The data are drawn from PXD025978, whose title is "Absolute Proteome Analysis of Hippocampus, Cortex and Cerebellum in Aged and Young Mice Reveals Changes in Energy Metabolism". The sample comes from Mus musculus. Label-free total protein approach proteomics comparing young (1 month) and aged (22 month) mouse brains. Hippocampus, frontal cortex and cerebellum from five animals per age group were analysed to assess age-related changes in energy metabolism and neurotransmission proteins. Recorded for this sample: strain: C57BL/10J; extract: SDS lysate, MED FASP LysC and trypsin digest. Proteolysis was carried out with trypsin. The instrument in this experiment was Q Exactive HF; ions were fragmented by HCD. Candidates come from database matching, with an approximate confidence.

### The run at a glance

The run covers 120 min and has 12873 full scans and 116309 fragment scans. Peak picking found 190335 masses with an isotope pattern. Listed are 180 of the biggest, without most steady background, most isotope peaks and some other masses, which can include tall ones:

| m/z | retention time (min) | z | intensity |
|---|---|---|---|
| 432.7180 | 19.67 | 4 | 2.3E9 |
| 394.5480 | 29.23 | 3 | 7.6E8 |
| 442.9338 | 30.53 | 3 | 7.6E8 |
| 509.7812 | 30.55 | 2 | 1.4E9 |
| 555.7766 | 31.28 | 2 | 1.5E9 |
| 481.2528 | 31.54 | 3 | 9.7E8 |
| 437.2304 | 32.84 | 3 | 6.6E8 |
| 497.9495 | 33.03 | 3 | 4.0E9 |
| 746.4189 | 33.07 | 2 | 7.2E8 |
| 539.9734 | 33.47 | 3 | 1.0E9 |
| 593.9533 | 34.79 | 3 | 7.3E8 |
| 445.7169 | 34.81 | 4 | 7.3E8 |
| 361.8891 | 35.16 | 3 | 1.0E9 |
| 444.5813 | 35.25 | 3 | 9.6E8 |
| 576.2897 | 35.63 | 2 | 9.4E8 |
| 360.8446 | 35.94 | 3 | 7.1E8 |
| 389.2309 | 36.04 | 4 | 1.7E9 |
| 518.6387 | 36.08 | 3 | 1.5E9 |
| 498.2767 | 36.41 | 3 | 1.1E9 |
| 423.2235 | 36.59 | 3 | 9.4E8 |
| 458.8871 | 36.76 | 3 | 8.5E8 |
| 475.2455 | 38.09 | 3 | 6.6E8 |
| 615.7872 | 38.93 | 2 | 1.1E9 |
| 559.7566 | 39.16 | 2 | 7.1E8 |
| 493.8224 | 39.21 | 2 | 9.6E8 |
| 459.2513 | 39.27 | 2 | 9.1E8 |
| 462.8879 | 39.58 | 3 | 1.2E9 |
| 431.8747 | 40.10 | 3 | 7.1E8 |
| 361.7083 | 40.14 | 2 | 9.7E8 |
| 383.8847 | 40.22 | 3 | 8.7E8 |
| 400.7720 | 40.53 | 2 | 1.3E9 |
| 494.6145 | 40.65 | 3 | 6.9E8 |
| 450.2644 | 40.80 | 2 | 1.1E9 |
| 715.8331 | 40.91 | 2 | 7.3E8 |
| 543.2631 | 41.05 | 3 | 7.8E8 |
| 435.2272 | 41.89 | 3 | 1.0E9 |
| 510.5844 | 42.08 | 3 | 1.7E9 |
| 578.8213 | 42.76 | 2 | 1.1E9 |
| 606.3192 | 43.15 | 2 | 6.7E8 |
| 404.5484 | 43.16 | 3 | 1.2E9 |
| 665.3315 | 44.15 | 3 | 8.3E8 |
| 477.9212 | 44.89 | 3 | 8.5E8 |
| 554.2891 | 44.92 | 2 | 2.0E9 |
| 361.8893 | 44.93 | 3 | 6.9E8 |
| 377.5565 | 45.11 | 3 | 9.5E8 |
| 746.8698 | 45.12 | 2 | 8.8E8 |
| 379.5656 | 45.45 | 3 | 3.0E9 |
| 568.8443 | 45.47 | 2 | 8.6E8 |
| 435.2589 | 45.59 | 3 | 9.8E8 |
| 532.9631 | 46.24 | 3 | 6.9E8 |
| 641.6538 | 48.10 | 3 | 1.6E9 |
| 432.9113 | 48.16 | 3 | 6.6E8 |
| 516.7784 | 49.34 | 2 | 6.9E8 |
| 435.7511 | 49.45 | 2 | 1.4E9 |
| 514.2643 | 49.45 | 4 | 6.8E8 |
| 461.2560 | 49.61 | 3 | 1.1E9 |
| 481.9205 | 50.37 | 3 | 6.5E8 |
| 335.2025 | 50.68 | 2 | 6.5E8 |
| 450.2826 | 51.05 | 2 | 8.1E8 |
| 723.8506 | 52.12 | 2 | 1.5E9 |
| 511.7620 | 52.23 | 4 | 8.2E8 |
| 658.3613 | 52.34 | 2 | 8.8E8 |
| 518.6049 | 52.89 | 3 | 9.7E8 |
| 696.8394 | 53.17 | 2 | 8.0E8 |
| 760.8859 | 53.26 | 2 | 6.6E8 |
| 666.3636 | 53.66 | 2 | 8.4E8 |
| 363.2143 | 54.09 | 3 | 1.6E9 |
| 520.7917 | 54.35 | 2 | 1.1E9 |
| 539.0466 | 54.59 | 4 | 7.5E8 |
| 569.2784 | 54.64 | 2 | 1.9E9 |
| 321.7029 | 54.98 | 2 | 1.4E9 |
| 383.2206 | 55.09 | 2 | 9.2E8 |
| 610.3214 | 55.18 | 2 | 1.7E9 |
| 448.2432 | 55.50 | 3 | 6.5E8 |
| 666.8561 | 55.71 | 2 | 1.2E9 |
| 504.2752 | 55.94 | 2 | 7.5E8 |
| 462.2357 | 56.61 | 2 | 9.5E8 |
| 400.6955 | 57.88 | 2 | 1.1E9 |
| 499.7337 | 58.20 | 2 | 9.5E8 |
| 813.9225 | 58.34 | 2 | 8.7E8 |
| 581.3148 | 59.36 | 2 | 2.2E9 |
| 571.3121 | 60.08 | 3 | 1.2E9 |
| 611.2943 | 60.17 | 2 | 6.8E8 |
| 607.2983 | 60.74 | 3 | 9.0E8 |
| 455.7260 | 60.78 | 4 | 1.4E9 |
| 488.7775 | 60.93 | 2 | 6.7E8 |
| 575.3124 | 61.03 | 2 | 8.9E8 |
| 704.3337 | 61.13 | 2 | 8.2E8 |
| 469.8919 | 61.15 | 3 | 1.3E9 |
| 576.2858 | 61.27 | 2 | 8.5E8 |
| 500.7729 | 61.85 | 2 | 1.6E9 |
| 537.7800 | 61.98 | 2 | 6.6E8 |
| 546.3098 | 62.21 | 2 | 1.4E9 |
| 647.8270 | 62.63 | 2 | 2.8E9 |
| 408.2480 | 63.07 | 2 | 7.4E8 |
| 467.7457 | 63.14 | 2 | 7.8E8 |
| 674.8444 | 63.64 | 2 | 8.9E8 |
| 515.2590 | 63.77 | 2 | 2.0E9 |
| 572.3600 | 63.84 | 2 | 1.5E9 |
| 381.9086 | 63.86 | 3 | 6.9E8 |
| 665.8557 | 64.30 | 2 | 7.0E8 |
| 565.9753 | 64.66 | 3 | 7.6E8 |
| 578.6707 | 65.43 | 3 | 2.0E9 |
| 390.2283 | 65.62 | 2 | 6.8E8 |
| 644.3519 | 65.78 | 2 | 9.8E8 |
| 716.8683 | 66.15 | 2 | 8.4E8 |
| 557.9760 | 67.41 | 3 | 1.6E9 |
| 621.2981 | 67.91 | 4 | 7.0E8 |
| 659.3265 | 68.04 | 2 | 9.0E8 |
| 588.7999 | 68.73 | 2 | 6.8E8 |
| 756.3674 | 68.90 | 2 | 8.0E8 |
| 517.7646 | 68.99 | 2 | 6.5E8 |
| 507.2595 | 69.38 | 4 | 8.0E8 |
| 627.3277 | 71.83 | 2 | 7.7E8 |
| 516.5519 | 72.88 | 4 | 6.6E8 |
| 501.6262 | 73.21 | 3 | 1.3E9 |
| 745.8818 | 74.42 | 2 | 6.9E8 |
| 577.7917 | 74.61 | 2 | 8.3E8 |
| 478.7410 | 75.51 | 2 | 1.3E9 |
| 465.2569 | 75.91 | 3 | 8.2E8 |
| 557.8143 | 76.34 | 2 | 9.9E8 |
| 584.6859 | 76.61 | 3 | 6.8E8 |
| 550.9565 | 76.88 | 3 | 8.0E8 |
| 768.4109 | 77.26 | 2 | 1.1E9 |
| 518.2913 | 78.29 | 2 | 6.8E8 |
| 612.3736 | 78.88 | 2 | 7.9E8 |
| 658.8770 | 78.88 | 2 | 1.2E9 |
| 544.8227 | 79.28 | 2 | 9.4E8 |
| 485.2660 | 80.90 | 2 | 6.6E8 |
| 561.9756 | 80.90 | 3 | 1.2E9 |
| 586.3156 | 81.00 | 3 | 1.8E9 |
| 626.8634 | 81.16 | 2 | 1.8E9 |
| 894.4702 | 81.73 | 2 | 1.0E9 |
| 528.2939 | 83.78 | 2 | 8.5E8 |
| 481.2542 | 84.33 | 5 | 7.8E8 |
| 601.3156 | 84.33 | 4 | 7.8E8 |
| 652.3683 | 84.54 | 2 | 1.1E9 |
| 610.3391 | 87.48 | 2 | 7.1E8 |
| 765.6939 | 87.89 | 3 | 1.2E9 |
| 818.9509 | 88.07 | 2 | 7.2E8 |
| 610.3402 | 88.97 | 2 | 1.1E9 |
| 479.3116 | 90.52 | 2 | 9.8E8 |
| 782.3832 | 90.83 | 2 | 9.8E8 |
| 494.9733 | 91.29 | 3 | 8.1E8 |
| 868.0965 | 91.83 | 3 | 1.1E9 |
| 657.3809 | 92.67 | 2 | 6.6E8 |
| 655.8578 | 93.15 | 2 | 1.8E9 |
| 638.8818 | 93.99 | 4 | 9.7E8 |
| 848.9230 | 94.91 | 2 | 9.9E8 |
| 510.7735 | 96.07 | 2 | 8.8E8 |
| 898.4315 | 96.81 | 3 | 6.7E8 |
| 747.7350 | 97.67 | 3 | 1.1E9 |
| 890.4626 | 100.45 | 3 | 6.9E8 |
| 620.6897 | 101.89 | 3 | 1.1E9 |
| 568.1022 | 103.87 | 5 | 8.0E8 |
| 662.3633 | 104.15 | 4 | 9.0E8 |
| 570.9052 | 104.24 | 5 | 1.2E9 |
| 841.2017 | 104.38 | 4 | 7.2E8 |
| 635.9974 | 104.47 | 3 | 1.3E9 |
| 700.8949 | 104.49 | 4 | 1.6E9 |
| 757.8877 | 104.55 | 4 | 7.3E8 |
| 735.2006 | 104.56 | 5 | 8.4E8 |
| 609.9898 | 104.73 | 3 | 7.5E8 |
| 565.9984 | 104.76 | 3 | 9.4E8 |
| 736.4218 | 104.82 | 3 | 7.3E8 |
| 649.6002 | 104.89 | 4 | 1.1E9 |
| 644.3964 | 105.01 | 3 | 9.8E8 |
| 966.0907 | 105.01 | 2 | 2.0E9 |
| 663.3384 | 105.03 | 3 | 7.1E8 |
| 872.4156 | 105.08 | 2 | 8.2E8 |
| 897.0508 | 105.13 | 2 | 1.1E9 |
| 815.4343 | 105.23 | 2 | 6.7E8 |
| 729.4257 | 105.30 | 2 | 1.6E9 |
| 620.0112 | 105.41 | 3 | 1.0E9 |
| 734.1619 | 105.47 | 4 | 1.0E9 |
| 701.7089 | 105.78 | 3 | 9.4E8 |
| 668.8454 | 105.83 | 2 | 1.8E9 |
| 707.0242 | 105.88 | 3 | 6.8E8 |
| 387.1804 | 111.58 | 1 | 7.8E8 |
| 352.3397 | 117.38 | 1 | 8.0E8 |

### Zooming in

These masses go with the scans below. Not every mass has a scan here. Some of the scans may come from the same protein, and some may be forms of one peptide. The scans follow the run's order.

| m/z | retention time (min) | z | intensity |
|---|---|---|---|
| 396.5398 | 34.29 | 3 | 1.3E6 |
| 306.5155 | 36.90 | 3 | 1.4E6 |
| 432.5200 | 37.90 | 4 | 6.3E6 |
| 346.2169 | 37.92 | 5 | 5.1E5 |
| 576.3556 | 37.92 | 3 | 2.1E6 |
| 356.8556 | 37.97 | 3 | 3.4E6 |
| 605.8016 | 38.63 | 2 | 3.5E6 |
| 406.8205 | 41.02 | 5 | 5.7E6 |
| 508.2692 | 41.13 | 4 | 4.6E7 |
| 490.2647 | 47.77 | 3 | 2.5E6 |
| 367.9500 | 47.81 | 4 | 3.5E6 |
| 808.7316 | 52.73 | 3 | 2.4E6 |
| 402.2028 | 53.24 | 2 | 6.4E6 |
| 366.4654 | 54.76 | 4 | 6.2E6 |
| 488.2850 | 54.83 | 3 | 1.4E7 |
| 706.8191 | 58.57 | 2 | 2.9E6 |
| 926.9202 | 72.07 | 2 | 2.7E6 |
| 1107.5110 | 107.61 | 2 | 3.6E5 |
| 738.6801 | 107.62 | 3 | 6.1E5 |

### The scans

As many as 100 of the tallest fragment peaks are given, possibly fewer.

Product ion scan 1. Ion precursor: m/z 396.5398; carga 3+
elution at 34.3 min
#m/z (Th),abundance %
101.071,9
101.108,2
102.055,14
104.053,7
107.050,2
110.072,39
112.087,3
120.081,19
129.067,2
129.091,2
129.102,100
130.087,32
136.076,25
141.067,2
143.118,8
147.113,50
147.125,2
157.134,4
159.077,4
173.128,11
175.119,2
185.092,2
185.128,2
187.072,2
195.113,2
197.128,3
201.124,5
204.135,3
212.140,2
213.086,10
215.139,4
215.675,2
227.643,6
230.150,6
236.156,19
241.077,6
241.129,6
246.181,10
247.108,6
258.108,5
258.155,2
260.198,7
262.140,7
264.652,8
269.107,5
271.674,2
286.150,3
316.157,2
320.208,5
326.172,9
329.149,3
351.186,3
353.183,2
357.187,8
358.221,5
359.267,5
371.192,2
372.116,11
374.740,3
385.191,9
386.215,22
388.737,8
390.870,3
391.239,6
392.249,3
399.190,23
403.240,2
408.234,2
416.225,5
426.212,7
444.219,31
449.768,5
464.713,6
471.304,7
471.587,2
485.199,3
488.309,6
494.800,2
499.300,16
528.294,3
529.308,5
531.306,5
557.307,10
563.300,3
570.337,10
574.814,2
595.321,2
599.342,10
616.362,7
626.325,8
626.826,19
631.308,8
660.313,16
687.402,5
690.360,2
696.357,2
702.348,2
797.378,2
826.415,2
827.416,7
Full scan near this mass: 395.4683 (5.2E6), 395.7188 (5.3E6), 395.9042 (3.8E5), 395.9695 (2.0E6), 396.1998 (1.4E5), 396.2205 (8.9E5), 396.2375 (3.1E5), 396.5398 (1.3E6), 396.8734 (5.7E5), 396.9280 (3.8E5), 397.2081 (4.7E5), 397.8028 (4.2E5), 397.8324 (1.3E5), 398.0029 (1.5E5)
Likeliest peptide: REASICHMLK [0.99]
From: Peripheral plasma membrane protein CASK (Cask, O70589)
Peak annotations: {"147.113": "y1", "260.198": "y2", "391.239": "y3", "528.294": "y4", "264.652": "y4²⁺", "631.308": "y5", "316.157": "y5²⁺", "286.150": "b2", "357.187": "b3", "444.219": "b4", "557.307": "b5", "660.313": "b6", "797.378": "b7", "399.190": "b7²⁺", "464.713": "b8²⁺", "129.102": "y1-H2O", "130.087": "y1-NH3", "426.212": "b4-H2O", "258.155": "a2", "416.225": "a4", "529.308": "a5", "390.870": "prec-NH3³⁺", "372.116": "internal-CHM", "485.199": "internal-ICHM", "101.108": "imm. K", "102.055": "imm. E", "104.053": "imm. M", "110.072": "imm. H", "112.087": "imm. R-NH3"}
Likely co-fragmented peptide: TRQIAQEIVK, charge 3, m/z 395.90; its peaks: y2 246.181, y3 359.267, b3 386.215, y4 488.309, b4 499.300, b5 570.337, y6 687.402

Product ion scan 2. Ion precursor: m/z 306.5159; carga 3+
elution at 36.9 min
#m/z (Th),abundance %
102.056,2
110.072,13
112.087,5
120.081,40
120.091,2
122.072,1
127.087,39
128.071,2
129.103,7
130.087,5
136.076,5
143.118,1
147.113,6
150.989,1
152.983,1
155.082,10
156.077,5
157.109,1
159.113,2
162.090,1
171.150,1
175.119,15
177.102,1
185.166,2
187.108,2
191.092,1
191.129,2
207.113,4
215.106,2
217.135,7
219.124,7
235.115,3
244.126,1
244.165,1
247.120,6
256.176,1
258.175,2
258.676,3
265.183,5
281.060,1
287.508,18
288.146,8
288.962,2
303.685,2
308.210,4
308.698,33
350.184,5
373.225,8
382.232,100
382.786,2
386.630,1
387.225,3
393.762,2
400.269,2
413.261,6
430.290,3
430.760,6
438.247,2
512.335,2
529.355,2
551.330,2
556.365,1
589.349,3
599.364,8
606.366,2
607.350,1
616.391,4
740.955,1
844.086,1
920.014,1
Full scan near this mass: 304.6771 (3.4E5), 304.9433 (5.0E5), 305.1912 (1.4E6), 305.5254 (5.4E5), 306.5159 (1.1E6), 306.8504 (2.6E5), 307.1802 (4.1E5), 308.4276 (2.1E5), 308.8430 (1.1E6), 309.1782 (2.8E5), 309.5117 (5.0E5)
Likeliest peptide: GPFSVVRR [0.99]
From: Peripheral plasma membrane protein CASK (Cask, O70589)
Peak annotations: {"175.119": "y1", "430.290": "y3", "529.355": "y4", "265.183": "y4²⁺", "616.391": "y5", "308.698": "y5²⁺", "382.232": "y6²⁺", "430.760": "y7²⁺", "287.508": "y7³⁺", "155.082": "b2", "157.109": "y1-H2O", "413.261": "y3-NH3", "512.335": "y4-NH3", "599.364": "y5-NH3", "373.225": "y6-H2O²⁺", "127.087": "a2", "159.113": "internal-SV-CO", "187.108": "internal-SV", "256.176": "internal-VR", "112.087": "imm. R-NH3", "120.081": "imm. F"}

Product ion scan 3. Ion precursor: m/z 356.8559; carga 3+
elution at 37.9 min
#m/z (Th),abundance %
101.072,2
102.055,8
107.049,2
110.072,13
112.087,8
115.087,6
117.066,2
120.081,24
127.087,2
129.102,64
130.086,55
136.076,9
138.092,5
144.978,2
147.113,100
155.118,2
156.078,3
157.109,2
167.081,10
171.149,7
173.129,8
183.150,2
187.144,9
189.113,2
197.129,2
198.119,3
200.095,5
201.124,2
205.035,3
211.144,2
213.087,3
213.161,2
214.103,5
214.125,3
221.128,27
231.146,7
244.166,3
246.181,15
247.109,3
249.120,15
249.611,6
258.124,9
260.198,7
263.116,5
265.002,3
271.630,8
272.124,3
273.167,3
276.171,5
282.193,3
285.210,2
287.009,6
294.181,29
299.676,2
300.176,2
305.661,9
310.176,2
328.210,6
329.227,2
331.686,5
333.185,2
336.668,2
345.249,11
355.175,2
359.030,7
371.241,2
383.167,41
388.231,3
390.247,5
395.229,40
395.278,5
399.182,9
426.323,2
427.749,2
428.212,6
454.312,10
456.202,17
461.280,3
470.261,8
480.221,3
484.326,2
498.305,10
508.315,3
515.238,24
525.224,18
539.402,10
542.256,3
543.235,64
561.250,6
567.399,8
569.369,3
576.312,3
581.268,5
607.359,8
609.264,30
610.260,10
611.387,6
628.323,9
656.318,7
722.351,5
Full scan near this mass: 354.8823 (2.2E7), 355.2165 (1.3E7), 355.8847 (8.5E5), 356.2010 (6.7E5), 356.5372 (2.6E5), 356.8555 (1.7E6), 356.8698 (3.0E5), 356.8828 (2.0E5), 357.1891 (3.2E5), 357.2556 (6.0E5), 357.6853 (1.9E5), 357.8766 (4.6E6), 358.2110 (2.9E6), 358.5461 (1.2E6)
Likeliest peptide: EMRGSITFK [0.98]
From: Peripheral plasma membrane protein CASK (Cask, O70589)
Peak annotations: {"147.113": "y1", "294.181": "y2", "395.229": "y3", "198.119": "y3²⁺", "508.315": "y4", "470.261": "y8²⁺", "561.250": "b5", "129.102": "y1-H2O", "130.086": "y1-NH3", "276.171": "y2-H2O", "189.113": "y3-H2O²⁺", "399.182": "b3-H2O", "200.095": "b3-H2O²⁺", "456.202": "b4-H2O", "543.235": "b5-H2O", "272.124": "b5-H2O²⁺", "656.318": "b6-H2O", "102.055": "a1", "112.087": "imm. R-NH3", "120.081": "imm. F"}

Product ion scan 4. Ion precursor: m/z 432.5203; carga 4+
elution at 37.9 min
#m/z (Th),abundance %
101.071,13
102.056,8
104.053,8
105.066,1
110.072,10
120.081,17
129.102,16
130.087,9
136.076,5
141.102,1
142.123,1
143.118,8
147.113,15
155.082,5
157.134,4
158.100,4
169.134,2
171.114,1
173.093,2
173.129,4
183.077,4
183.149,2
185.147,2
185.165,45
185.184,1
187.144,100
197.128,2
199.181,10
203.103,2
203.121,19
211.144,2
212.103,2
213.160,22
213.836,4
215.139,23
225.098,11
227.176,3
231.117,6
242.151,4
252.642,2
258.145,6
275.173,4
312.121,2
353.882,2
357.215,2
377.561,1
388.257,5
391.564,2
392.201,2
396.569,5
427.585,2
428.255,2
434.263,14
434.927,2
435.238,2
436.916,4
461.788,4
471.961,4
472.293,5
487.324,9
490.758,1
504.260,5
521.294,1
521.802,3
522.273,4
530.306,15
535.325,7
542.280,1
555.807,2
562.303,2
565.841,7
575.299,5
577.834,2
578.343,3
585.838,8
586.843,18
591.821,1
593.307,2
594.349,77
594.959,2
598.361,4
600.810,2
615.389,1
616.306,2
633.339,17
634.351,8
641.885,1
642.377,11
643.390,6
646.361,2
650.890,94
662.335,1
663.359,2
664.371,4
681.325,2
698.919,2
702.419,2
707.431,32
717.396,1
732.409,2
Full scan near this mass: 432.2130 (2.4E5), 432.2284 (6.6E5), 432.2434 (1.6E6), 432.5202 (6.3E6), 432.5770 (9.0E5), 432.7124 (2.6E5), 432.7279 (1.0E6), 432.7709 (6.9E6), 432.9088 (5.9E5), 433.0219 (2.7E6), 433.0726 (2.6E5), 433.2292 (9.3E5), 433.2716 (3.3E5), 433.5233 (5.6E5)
Likeliest peptide: TLVLLGAHGVGRRHIK [0.99]
From: Peripheral plasma membrane protein CASK (Cask, O70589)
Peak annotations: {"147.113": "y1", "461.788": "y8²⁺", "353.882": "y9³⁺", "565.841": "y10²⁺", "377.561": "y10³⁺", "594.349": "y11²⁺", "396.569": "y11³⁺", "650.890": "y12²⁺", "434.263": "y12³⁺", "707.431": "y13²⁺", "471.961": "y13³⁺", "215.139": "b2", "129.102": "y1-H2O", "130.087": "y1-NH3", "521.802": "y9-NH3²⁺", "585.838": "y11-NH3²⁺", "642.377": "y12-NH3²⁺", "698.919": "y13-NH3²⁺", "197.128": "b2-H2O", "472.293": "b10-H2O²⁺", "187.144": "a2", "143.118": "internal-LG-CO", "171.114": "internal-LG", "185.165": "internal-LV-CO", "199.181": "internal-LL-CO", "213.160": "internal-LV", "227.176": "internal-LL", "242.151": "internal-LGA", "110.072": "imm. H"}

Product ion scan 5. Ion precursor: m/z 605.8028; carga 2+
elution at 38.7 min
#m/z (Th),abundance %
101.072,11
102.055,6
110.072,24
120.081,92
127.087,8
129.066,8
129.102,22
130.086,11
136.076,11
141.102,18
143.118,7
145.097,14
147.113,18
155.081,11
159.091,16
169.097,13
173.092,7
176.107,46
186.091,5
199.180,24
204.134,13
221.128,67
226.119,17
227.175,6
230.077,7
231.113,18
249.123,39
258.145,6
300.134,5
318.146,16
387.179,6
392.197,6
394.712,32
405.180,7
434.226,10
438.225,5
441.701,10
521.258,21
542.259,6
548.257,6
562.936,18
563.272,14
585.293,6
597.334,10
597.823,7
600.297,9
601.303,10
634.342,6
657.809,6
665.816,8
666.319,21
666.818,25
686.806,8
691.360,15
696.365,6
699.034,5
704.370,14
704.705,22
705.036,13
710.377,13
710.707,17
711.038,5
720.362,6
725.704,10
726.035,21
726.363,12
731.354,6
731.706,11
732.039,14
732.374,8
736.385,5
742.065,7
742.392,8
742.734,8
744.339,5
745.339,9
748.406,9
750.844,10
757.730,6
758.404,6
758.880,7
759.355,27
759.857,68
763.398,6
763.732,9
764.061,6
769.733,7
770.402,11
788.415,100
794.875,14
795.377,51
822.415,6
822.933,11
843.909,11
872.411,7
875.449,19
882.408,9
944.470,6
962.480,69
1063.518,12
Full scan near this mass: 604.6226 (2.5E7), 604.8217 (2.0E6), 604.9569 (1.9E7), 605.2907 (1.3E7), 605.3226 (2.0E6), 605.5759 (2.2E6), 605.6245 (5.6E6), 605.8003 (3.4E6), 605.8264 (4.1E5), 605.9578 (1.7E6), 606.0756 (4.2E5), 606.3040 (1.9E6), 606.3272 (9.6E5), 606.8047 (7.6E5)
Likeliest peptide: FTSSPGLSTEGK [0.99]
From: a variant or close relative of Peripheral plasma membrane protein CASK (Cask, O70589)
Peak annotations: {"147.113": "y1", "204.134": "y2", "434.226": "y4", "521.258": "y5", "634.342": "y6", "691.360": "y7", "788.415": "y8", "394.712": "y8²⁺", "875.449": "y9", "438.225": "y9²⁺", "962.480": "y10", "1063.518": "y11", "249.123": "b2", "129.102": "y1-H2O", "130.086": "y1-NH3", "770.402": "y8-H2O", "944.470": "y10-H2O", "231.113": "b2-H2O", "318.146": "b3-H2O", "405.180": "b4-H2O", "221.128": "a2", "258.145": "internal-GLS", "102.055": "imm. E", "120.081": "imm. F"}

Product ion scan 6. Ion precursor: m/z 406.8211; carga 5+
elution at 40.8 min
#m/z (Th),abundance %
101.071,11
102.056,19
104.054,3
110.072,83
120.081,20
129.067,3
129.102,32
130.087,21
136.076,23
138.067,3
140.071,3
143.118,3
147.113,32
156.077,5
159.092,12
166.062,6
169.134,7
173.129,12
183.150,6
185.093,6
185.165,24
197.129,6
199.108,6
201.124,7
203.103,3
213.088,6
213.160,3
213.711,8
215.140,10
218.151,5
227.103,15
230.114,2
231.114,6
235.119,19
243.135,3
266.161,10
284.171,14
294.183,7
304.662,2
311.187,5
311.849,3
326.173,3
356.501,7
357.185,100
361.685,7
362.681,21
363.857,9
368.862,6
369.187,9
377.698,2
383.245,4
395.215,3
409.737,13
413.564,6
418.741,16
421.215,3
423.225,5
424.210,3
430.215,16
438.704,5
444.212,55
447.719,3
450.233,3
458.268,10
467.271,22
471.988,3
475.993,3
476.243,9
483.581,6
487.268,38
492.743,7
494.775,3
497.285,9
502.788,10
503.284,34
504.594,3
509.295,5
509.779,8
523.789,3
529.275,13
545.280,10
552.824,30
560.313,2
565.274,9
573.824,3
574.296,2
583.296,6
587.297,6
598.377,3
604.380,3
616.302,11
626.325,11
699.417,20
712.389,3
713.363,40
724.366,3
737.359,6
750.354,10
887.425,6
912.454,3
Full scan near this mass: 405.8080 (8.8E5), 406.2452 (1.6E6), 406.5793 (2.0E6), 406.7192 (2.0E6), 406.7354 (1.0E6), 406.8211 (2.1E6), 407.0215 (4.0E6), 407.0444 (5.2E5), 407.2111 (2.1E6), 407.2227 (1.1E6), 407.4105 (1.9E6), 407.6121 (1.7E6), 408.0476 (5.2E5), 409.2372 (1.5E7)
Likeliest peptide: HPDRFAYPIPHTTRPPK [0.99]
From: Peripheral plasma membrane protein CASK (Cask, O70589)
Peak annotations: {"147.113": "y1", "598.377": "y5", "699.417": "y6", "418.741": "y7²⁺", "467.271": "y8²⁺", "311.849": "y8³⁺", "235.119": "b2", "724.366": "b6", "362.681": "b6²⁺", "887.425": "b7", "444.212": "b7²⁺", "492.743": "b8²⁺", "129.102": "y1-H2O", "130.087": "y1-NH3", "409.737": "y7-H2O²⁺", "458.268": "y8-H2O²⁺", "369.187": "internal-PDR", "587.297": "internal-PDRFA", "110.072": "imm. H", "120.081": "imm. F", "136.076": "imm. Y"}
Likely co-fragmented peptide: VPEPGWK, charge 2, m/z 406.72; its peaks: b2 197.129, b3 326.173, b4 423.225, y4 487.268, y6 713.363

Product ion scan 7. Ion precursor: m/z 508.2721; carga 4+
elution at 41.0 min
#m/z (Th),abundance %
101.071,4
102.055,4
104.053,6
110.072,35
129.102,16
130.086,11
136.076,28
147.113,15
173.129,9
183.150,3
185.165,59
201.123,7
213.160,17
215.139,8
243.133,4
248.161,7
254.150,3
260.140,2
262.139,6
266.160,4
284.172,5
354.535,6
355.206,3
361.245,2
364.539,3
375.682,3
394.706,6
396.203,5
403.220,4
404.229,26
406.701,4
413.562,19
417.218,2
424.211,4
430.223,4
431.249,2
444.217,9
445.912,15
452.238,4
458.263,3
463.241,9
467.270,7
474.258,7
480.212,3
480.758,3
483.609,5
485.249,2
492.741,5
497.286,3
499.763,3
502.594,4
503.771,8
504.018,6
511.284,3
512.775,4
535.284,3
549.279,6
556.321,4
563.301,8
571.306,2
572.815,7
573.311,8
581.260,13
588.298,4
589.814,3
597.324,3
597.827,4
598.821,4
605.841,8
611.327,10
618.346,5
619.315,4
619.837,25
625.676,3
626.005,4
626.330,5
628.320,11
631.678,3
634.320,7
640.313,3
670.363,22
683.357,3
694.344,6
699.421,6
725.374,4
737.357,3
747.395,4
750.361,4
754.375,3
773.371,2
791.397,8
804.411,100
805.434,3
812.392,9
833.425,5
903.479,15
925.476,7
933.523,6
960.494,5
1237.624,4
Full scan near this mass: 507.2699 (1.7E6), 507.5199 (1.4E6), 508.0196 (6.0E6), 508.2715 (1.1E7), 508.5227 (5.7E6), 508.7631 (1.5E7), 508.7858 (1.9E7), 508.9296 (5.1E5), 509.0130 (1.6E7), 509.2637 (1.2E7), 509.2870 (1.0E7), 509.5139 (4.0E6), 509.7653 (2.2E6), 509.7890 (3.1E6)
Likeliest peptide: LARASGNYATVISHNPETK via the M+1 peak [0.90]
From: Large ribosomal subunit protein uL2 (Rpl8, P62918)
Peak annotations: {"147.113": "y1", "248.161": "y2", "474.258": "y4", "588.298": "y5", "812.392": "y7", "406.701": "y7²⁺", "925.476": "y8", "463.241": "y8²⁺", "512.775": "y9²⁺", "563.301": "y10²⁺", "598.821": "y11²⁺", "556.321": "b6", "670.363": "b7", "833.425": "b8", "417.218": "b8²⁺", "628.320": "b18³⁺", "129.102": "y1-H2O", "130.086": "y1-NH3", "503.771": "y9-H2O²⁺", "589.814": "y11-H2O²⁺", "805.434": "a8", "102.055": "imm. E", "110.072": "imm. H", "136.076": "imm. Y"}

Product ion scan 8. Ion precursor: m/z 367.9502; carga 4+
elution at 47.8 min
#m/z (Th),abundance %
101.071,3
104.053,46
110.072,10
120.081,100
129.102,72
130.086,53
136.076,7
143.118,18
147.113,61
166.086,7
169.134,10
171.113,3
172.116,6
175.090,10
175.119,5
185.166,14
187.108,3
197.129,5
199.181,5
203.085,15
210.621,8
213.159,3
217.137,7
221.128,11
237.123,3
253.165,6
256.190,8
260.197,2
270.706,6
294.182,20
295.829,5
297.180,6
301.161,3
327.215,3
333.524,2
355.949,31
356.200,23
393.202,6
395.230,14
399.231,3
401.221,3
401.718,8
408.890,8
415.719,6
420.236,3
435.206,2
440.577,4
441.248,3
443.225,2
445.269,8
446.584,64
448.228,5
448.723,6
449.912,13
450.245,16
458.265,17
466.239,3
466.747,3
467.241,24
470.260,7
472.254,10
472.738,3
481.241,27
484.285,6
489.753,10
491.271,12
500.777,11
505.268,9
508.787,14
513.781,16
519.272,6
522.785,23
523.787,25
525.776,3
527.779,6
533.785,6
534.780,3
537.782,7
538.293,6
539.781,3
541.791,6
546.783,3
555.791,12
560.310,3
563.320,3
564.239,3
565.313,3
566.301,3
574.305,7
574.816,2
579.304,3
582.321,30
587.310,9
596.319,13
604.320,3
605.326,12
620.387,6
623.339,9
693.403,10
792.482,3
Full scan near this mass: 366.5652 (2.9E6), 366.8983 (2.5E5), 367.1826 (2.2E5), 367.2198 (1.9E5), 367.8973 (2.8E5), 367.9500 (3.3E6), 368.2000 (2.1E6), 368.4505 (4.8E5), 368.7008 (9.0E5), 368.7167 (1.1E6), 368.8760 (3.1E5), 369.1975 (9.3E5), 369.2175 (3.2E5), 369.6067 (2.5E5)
Relative to scan 3, this peptide measures about 400.23 Da heavier. Recurring here: that scan's y1, y2, y3 and y8²⁺.
Likeliest peptide: MLREMRGSITFK [0.99]
From: Peripheral plasma membrane protein CASK (Cask, O70589)
Peak annotations: {"147.113": "y1", "294.182": "y2", "395.230": "y3", "470.260": "y8²⁺", "534.780": "y9²⁺", "408.890": "y10³⁺", "446.584": "y11³⁺", "481.241": "b8²⁺", "537.782": "b9²⁺", "129.102": "y1-H2O", "130.086": "y1-NH3", "525.776": "y9-H2O²⁺", "604.320": "y10-NH3²⁺", "579.304": "b10-H2O²⁺", "217.137": "a2", "301.161": "internal-RGS", "104.053": "imm. M", "120.081": "imm. F"}

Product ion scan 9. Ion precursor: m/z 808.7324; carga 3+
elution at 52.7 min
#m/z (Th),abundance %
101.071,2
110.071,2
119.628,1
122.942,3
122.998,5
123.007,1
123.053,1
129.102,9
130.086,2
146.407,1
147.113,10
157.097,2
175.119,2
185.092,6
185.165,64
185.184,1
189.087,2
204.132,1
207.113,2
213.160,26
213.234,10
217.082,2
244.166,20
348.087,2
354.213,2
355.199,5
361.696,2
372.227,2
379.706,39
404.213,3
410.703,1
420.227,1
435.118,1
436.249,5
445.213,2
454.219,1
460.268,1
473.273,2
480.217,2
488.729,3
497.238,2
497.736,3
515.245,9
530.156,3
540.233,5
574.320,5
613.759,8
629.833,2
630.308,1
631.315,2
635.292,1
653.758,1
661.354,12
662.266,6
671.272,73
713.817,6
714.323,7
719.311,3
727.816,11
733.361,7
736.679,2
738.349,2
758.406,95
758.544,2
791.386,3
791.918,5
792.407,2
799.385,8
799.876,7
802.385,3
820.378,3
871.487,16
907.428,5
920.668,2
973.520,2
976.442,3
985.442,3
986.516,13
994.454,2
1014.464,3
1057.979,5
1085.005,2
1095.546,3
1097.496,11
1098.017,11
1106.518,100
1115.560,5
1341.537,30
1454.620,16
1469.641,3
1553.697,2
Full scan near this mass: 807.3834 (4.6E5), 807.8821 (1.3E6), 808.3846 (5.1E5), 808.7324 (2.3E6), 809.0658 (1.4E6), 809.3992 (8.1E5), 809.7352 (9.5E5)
Likeliest peptide: IVPSYRTQSSSCEDLPSTTQPK [0.99]
From: a variant or close relative of Peripheral plasma membrane protein CASK (Cask, O70589)
Peak annotations: {"147.113": "y1", "244.166": "y2", "372.227": "y3", "473.273": "y4", "574.320": "y5", "661.354": "y6", "758.406": "y7", "379.706": "y7²⁺", "871.487": "y8", "436.249": "y8²⁺", "986.516": "y9", "1115.560": "y10", "1014.464": "y18²⁺", "1057.979": "y19²⁺", "1106.518": "y20²⁺", "213.160": "b2", "1553.697": "b14", "129.102": "y1-H2O", "130.086": "y1-NH3", "354.213": "y3-H2O", "355.199": "y3-NH3", "185.165": "a2", "157.097": "internal-PS-CO", "185.092": "internal-PS", "189.087": "internal-ST", "348.087": "internal-CED", "435.118": "internal-SCED", "515.245": "internal-PSTTQ", "733.361": "internal-PSYRTQ", "101.071": "imm. Q"}

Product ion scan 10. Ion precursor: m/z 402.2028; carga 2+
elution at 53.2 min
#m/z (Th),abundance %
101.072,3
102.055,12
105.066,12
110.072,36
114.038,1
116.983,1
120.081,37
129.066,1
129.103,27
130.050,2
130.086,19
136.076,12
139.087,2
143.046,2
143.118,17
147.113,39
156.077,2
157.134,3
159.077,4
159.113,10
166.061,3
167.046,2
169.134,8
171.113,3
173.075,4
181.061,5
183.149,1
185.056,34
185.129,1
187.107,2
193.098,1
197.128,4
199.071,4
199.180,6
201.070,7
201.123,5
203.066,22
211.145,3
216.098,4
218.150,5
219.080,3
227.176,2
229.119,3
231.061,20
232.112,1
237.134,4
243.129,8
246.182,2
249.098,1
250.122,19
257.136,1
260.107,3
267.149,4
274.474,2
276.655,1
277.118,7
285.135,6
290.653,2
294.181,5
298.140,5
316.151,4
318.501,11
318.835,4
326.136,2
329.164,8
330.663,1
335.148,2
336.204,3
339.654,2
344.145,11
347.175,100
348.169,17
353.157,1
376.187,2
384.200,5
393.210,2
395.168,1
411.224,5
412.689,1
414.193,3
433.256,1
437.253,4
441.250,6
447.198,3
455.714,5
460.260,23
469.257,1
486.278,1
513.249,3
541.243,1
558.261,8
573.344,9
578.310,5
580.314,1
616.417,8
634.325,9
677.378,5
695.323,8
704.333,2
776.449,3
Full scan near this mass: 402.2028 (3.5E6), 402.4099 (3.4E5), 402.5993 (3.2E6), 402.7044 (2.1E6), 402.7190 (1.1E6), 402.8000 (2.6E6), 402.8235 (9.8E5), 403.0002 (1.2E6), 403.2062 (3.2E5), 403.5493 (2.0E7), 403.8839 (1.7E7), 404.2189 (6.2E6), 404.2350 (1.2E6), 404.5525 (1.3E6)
Likeliest peptide: DDLIPCK [0.99]
From: Peripheral plasma membrane protein CASK (Cask, O70589)
Peak annotations: {"147.113": "y1", "250.122": "y2", "347.175": "y3", "460.260": "y4", "573.344": "y5", "231.061": "b2", "344.145": "b3", "129.103": "y1-H2O", "130.086": "y1-NH3", "232.112": "y2-H2O", "329.164": "y3-H2O", "326.136": "b3-H2O", "203.066": "a2", "316.151": "a3"}

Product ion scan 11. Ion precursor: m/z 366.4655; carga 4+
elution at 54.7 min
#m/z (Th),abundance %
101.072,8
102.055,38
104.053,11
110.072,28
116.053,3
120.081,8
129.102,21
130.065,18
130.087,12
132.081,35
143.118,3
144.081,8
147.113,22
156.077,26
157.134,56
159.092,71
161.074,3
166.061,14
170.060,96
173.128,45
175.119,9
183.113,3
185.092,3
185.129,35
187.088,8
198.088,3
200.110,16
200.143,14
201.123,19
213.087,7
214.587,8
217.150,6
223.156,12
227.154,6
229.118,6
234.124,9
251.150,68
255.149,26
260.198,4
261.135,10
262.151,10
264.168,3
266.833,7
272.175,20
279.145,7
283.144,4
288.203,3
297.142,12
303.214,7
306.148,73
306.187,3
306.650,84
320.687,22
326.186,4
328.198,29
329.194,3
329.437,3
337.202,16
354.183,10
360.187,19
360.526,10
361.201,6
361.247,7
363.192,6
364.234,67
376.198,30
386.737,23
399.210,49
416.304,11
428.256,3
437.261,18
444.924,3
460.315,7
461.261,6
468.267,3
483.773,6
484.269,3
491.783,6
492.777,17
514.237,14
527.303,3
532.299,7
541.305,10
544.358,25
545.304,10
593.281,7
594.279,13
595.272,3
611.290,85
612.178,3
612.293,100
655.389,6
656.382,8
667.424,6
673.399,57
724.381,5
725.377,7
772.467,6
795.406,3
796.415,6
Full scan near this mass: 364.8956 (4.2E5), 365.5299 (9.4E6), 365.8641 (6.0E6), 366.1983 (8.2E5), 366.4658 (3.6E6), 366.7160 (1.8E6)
Likeliest peptide: IHLPETVEQLRK [0.99]
From: Peripheral plasma membrane protein CASK (Cask, O70589)
Peak annotations: {"147.113": "y1", "303.214": "y2", "544.358": "y4", "673.399": "y5", "337.202": "y5²⁺", "772.467": "y6", "386.737": "y6²⁺", "437.261": "y7²⁺", "251.150": "b2", "364.234": "b3", "129.102": "y1-H2O", "130.087": "y1-NH3", "264.168": "y4-NH3²⁺", "655.389": "y5-H2O", "328.198": "y5-H2O²⁺", "428.256": "y7-H2O²⁺", "492.777": "y8-H2O²⁺", "541.305": "y9-H2O²⁺", "223.156": "a2", "101.072": "imm. Q", "102.055": "imm. E", "110.072": "imm. H"}
Likely co-fragmented peptide: WLAIPDHSR, charge 3, m/z 365.53; its peaks: y1 175.119, y2 262.151, y3 399.210, y4 514.237, y5 611.290, y7 795.406

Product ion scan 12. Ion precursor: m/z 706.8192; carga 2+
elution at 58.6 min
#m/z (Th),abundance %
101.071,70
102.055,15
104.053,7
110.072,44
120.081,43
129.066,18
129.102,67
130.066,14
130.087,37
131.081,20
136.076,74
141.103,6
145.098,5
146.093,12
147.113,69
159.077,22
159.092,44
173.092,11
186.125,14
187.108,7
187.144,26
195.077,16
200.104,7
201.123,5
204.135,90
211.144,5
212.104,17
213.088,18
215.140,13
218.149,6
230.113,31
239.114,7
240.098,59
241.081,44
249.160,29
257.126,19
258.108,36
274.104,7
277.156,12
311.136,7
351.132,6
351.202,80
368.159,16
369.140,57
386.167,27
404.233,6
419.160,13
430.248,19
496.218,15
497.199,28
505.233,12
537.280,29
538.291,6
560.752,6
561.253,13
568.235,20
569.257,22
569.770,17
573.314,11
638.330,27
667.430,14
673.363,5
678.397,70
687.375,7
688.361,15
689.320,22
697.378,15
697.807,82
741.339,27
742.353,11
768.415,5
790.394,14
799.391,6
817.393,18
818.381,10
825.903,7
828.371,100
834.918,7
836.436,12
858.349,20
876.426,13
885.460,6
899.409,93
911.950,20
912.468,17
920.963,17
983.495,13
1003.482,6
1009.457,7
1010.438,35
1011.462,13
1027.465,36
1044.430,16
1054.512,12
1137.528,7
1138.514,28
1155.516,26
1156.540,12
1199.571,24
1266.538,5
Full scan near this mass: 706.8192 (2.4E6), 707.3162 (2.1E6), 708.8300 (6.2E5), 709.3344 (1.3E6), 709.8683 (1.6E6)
Likeliest peptide: QEQQASCTWFGK [0.99]
From: Peripheral plasma membrane protein CASK (Cask, O70589)
Peak annotations: {"147.113": "y1", "204.135": "y2", "351.202": "y3", "537.280": "y4", "638.330": "y5", "741.339": "y6", "828.371": "y7", "899.409": "y8", "1027.465": "y9", "1155.516": "y10", "258.108": "b2", "386.167": "b3", "129.102": "y1-H2O", "130.087": "y1-NH3", "186.125": "y2-H2O", "187.108": "y2-NH3", "1009.457": "y9-H2O", "1010.438": "y9-NH3", "505.233": "y9-H2O²⁺", "569.257": "y10-H2O²⁺", "240.098": "b2-H2O", "241.081": "b2-NH3", "368.159": "b3-H2O", "369.140": "b3-NH3", "496.218": "b4-H2O", "497.199": "b4-NH3", "568.235": "b5-NH3", "858.349": "b8-H2O", "1044.430": "b9-H2O", "101.071": "a1", "230.113": "a2", "697.807": "prec-H2O²⁺", "131.081": "internal-AS-CO", "159.077": "internal-AS", "200.104": "internal-QA", "257.126": "internal-QQ", "102.055": "imm. E", "120.081": "imm. F", "159.092": "imm. W"}

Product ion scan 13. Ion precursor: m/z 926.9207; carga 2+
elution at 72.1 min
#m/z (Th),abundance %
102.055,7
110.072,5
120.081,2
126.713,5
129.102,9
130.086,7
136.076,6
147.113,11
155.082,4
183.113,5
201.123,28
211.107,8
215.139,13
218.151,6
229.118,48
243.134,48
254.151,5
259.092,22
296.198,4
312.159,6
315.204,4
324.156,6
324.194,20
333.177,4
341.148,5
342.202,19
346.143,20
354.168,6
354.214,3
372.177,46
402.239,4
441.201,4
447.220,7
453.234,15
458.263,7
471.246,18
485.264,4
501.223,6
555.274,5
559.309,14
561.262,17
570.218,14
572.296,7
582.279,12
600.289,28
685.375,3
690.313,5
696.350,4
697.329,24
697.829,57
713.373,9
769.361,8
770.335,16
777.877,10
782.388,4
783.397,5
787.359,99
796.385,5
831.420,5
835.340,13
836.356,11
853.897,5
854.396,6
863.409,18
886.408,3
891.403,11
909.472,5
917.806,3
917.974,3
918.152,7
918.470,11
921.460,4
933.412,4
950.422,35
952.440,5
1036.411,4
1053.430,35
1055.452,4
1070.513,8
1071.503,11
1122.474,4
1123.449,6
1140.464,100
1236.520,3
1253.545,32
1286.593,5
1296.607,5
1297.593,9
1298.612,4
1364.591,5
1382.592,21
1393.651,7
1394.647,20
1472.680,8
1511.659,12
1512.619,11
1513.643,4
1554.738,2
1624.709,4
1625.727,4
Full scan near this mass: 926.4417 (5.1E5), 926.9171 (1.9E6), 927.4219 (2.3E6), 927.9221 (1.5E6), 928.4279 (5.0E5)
Likeliest peptide: EVLEEISCYPENNDAK [0.99]
From: Peripheral plasma membrane protein CASK (Cask, O70589)
Peak annotations: {"147.113": "y1", "218.151": "y2", "333.177": "y3", "447.220": "y4", "561.262": "y5", "690.313": "y6", "787.359": "y7", "950.422": "y8", "1053.430": "y9", "1140.464": "y10", "1253.545": "y11", "1382.592": "y12", "1624.709": "y14", "229.118": "b2", "342.202": "b3", "471.246": "b4", "600.289": "b5", "713.373": "b6", "129.102": "y1-H2O", "130.086": "y1-NH3", "770.335": "y7-NH3", "1036.411": "y9-NH3", "1236.520": "y11-NH3", "1364.591": "y12-H2O", "211.107": "b2-H2O", "324.194": "b3-H2O", "453.234": "b4-H2O", "582.279": "b5-H2O", "782.388": "b7-H2O", "102.055": "a1", "201.123": "a2", "572.296": "a5", "685.375": "a6", "215.139": "internal-LE-CO", "243.134": "internal-LE", "259.092": "internal-EE", "341.148": "internal-PEN", "354.168": "internal-LEE-H2O", "372.177": "internal-LEE", "485.264": "internal-LEEI", "570.218": "internal-PENND", "136.076": "imm. Y"}

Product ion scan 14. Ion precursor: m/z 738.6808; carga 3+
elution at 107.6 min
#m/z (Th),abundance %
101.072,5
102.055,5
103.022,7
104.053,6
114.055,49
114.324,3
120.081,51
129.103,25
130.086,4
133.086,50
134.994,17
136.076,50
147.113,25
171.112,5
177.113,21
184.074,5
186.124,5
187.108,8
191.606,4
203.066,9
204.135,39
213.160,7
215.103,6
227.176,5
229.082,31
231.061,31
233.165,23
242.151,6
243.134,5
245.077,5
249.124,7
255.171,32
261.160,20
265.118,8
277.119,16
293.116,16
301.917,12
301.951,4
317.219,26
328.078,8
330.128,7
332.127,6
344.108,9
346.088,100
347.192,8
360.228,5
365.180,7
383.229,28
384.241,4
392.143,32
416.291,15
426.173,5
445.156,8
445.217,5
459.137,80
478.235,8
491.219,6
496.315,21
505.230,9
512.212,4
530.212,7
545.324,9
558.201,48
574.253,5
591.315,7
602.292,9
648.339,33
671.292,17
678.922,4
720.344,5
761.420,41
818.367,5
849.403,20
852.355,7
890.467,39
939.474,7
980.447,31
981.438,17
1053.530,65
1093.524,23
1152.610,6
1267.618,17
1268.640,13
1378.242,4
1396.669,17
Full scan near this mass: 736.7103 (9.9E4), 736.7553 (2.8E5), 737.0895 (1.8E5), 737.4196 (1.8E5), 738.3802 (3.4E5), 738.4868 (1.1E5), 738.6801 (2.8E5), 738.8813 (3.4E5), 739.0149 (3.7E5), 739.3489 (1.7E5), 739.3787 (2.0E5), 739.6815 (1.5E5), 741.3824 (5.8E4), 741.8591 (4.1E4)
Likeliest peptide: [Acetyl]-ADDDVLFEDVYELCEVIGK [0.99]
From: Peripheral plasma membrane protein CASK (Cask, O70589)
Peak annotations: {"147.113": "y1", "204.135": "y2", "317.219": "y3", "416.291": "y4", "648.339": "y6", "761.420": "y7", "890.467": "y8", "1053.530": "y9", "1152.610": "y10", "1267.618": "y11", "1396.669": "y12", "114.055": "b1", "229.082": "b2", "344.108": "b3", "459.137": "b4", "558.201": "b5", "671.292": "b6", "818.367": "b7", "129.103": "y1-H2O", "130.086": "y1-NH3", "186.124": "y2-H2O", "187.108": "y2-NH3", "530.212": "a5", "171.112": "internal-IG", "203.066": "internal-DD-CO", "213.160": "internal-VL", "215.103": "internal-DV", "231.061": "internal-DD", "233.165": "internal-LF-CO", "243.134": "internal-EL", "245.077": "internal-ED", "249.124": "internal-FE-CO", "261.160": "internal-LF", "265.118": "internal-YE-CO", "277.119": "internal-FE", "293.116": "internal-YE", "330.128": "internal-DDV", "332.127": "internal-CEV", "346.088": "internal-DDD", "360.228": "internal-VLF", "392.143": "internal-FED", "445.156": "internal-DDDV", "505.230": "internal-LFED", "102.055": "imm. E", "120.081": "imm. F", "136.076": "imm. Y"}

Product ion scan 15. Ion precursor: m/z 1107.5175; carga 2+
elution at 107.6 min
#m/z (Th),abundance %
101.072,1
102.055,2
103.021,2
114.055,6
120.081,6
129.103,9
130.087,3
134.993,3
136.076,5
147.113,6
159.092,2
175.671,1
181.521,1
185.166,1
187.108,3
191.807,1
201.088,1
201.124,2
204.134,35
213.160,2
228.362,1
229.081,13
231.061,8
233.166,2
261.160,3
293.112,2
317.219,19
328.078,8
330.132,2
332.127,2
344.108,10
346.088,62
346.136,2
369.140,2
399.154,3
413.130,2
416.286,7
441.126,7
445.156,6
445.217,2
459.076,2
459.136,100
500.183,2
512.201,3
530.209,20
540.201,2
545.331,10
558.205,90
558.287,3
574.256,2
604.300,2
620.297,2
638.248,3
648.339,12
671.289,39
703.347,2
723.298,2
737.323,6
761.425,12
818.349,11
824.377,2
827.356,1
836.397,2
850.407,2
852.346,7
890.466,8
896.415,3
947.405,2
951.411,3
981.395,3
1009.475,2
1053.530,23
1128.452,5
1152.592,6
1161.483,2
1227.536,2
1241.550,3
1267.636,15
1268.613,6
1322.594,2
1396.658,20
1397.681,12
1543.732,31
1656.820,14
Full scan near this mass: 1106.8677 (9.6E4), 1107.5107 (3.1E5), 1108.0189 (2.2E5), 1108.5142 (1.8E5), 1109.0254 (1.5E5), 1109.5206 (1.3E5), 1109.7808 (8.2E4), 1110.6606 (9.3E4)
Same neutral mass as scan 14, in a different charge state and at about the same time. The peaks in common include that scan's y4, y6, y7, y8, y9, y10, y11 and y12.
Likeliest peptide: [Acetyl]-ADDDVLFEDVYELCEVIGK [0.99]
From: Peripheral plasma membrane protein CASK (Cask, O70589)
Peak annotations: {"147.113": "y1", "204.134": "y2", "317.219": "y3", "416.286": "y4", "545.331": "y5", "648.339": "y6", "761.425": "y7", "890.466": "y8", "1053.530": "y9", "1152.592": "y10", "1267.636": "y11", "1396.658": "y12", "1543.732": "y13", "1656.820": "y14", "114.055": "b1", "229.081": "b2", "344.108": "b3", "459.136": "b4", "558.205": "b5", "671.289": "b6", "818.349": "b7", "947.405": "b8", "1161.483": "b10", "129.103": "y1-H2O", "130.087": "y1-NH3", "187.108": "y2-NH3", "441.126": "b4-H2O", "540.201": "b5-H2O", "201.088": "a2", "530.209": "a5", "185.166": "internal-VL-CO", "213.160": "internal-VL", "231.061": "internal-DD", "233.166": "internal-LF-CO", "261.160": "internal-LF", "293.112": "internal-YE", "330.132": "internal-DDV", "332.127": "internal-CEV", "346.088": "internal-DDD", "445.156": "internal-DDDV", "102.055": "imm. E", "120.081": "imm. F", "136.076": "imm. Y"}

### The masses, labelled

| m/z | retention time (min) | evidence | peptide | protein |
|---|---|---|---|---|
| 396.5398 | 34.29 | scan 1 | REASICHMLK | Cask |
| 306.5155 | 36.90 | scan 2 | GPFSVVRR | Cask |
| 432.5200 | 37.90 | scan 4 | TLVLLGAHGVGRRHIK | Cask |
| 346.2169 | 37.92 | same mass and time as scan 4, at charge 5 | TLVLLGAHGVGRRHIK | Cask |
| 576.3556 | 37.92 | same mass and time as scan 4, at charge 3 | TLVLLGAHGVGRRHIK | Cask |
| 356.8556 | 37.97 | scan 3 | EMRGSITFK | Cask |
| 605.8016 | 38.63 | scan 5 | FTSSPGLSTEGK | a variant or close relative of Cask |
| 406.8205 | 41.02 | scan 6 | HPDRFAYPIPHTTRPPK | Cask |
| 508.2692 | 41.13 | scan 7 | LARASGNYATVISHNPETK via the M+1 peak | Rpl8 |
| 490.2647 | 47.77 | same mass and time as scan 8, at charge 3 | MLREMRGSITFK | Cask |
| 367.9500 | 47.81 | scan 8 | MLREMRGSITFK | Cask |
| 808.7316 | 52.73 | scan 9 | IVPSYRTQSSSCEDLPSTTQPK | a variant or close relative of Cask |
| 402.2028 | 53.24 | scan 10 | DDLIPCK | Cask |
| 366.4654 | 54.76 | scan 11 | IHLPETVEQLRK | Cask |
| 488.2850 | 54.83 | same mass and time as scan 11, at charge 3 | IHLPETVEQLRK | Cask |
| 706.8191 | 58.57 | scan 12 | QEQQASCTWFGK | Cask |
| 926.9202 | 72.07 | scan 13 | EVLEEISCYPENNDAK | Cask |
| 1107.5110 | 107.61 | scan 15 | [Acetyl]-ADDDVLFEDVYELCEVIGK | Cask |
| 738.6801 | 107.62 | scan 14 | [Acetyl]-ADDDVLFEDVYELCEVIGK | Cask |

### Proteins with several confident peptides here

- Scans 1, 2, 3, 4, 5, 6, 8, 9, 10, 11, 12, 13, 14 and 15: 13 peptides of Peripheral plasma membrane protein CASK (Cask, O70589) or of its close relatives.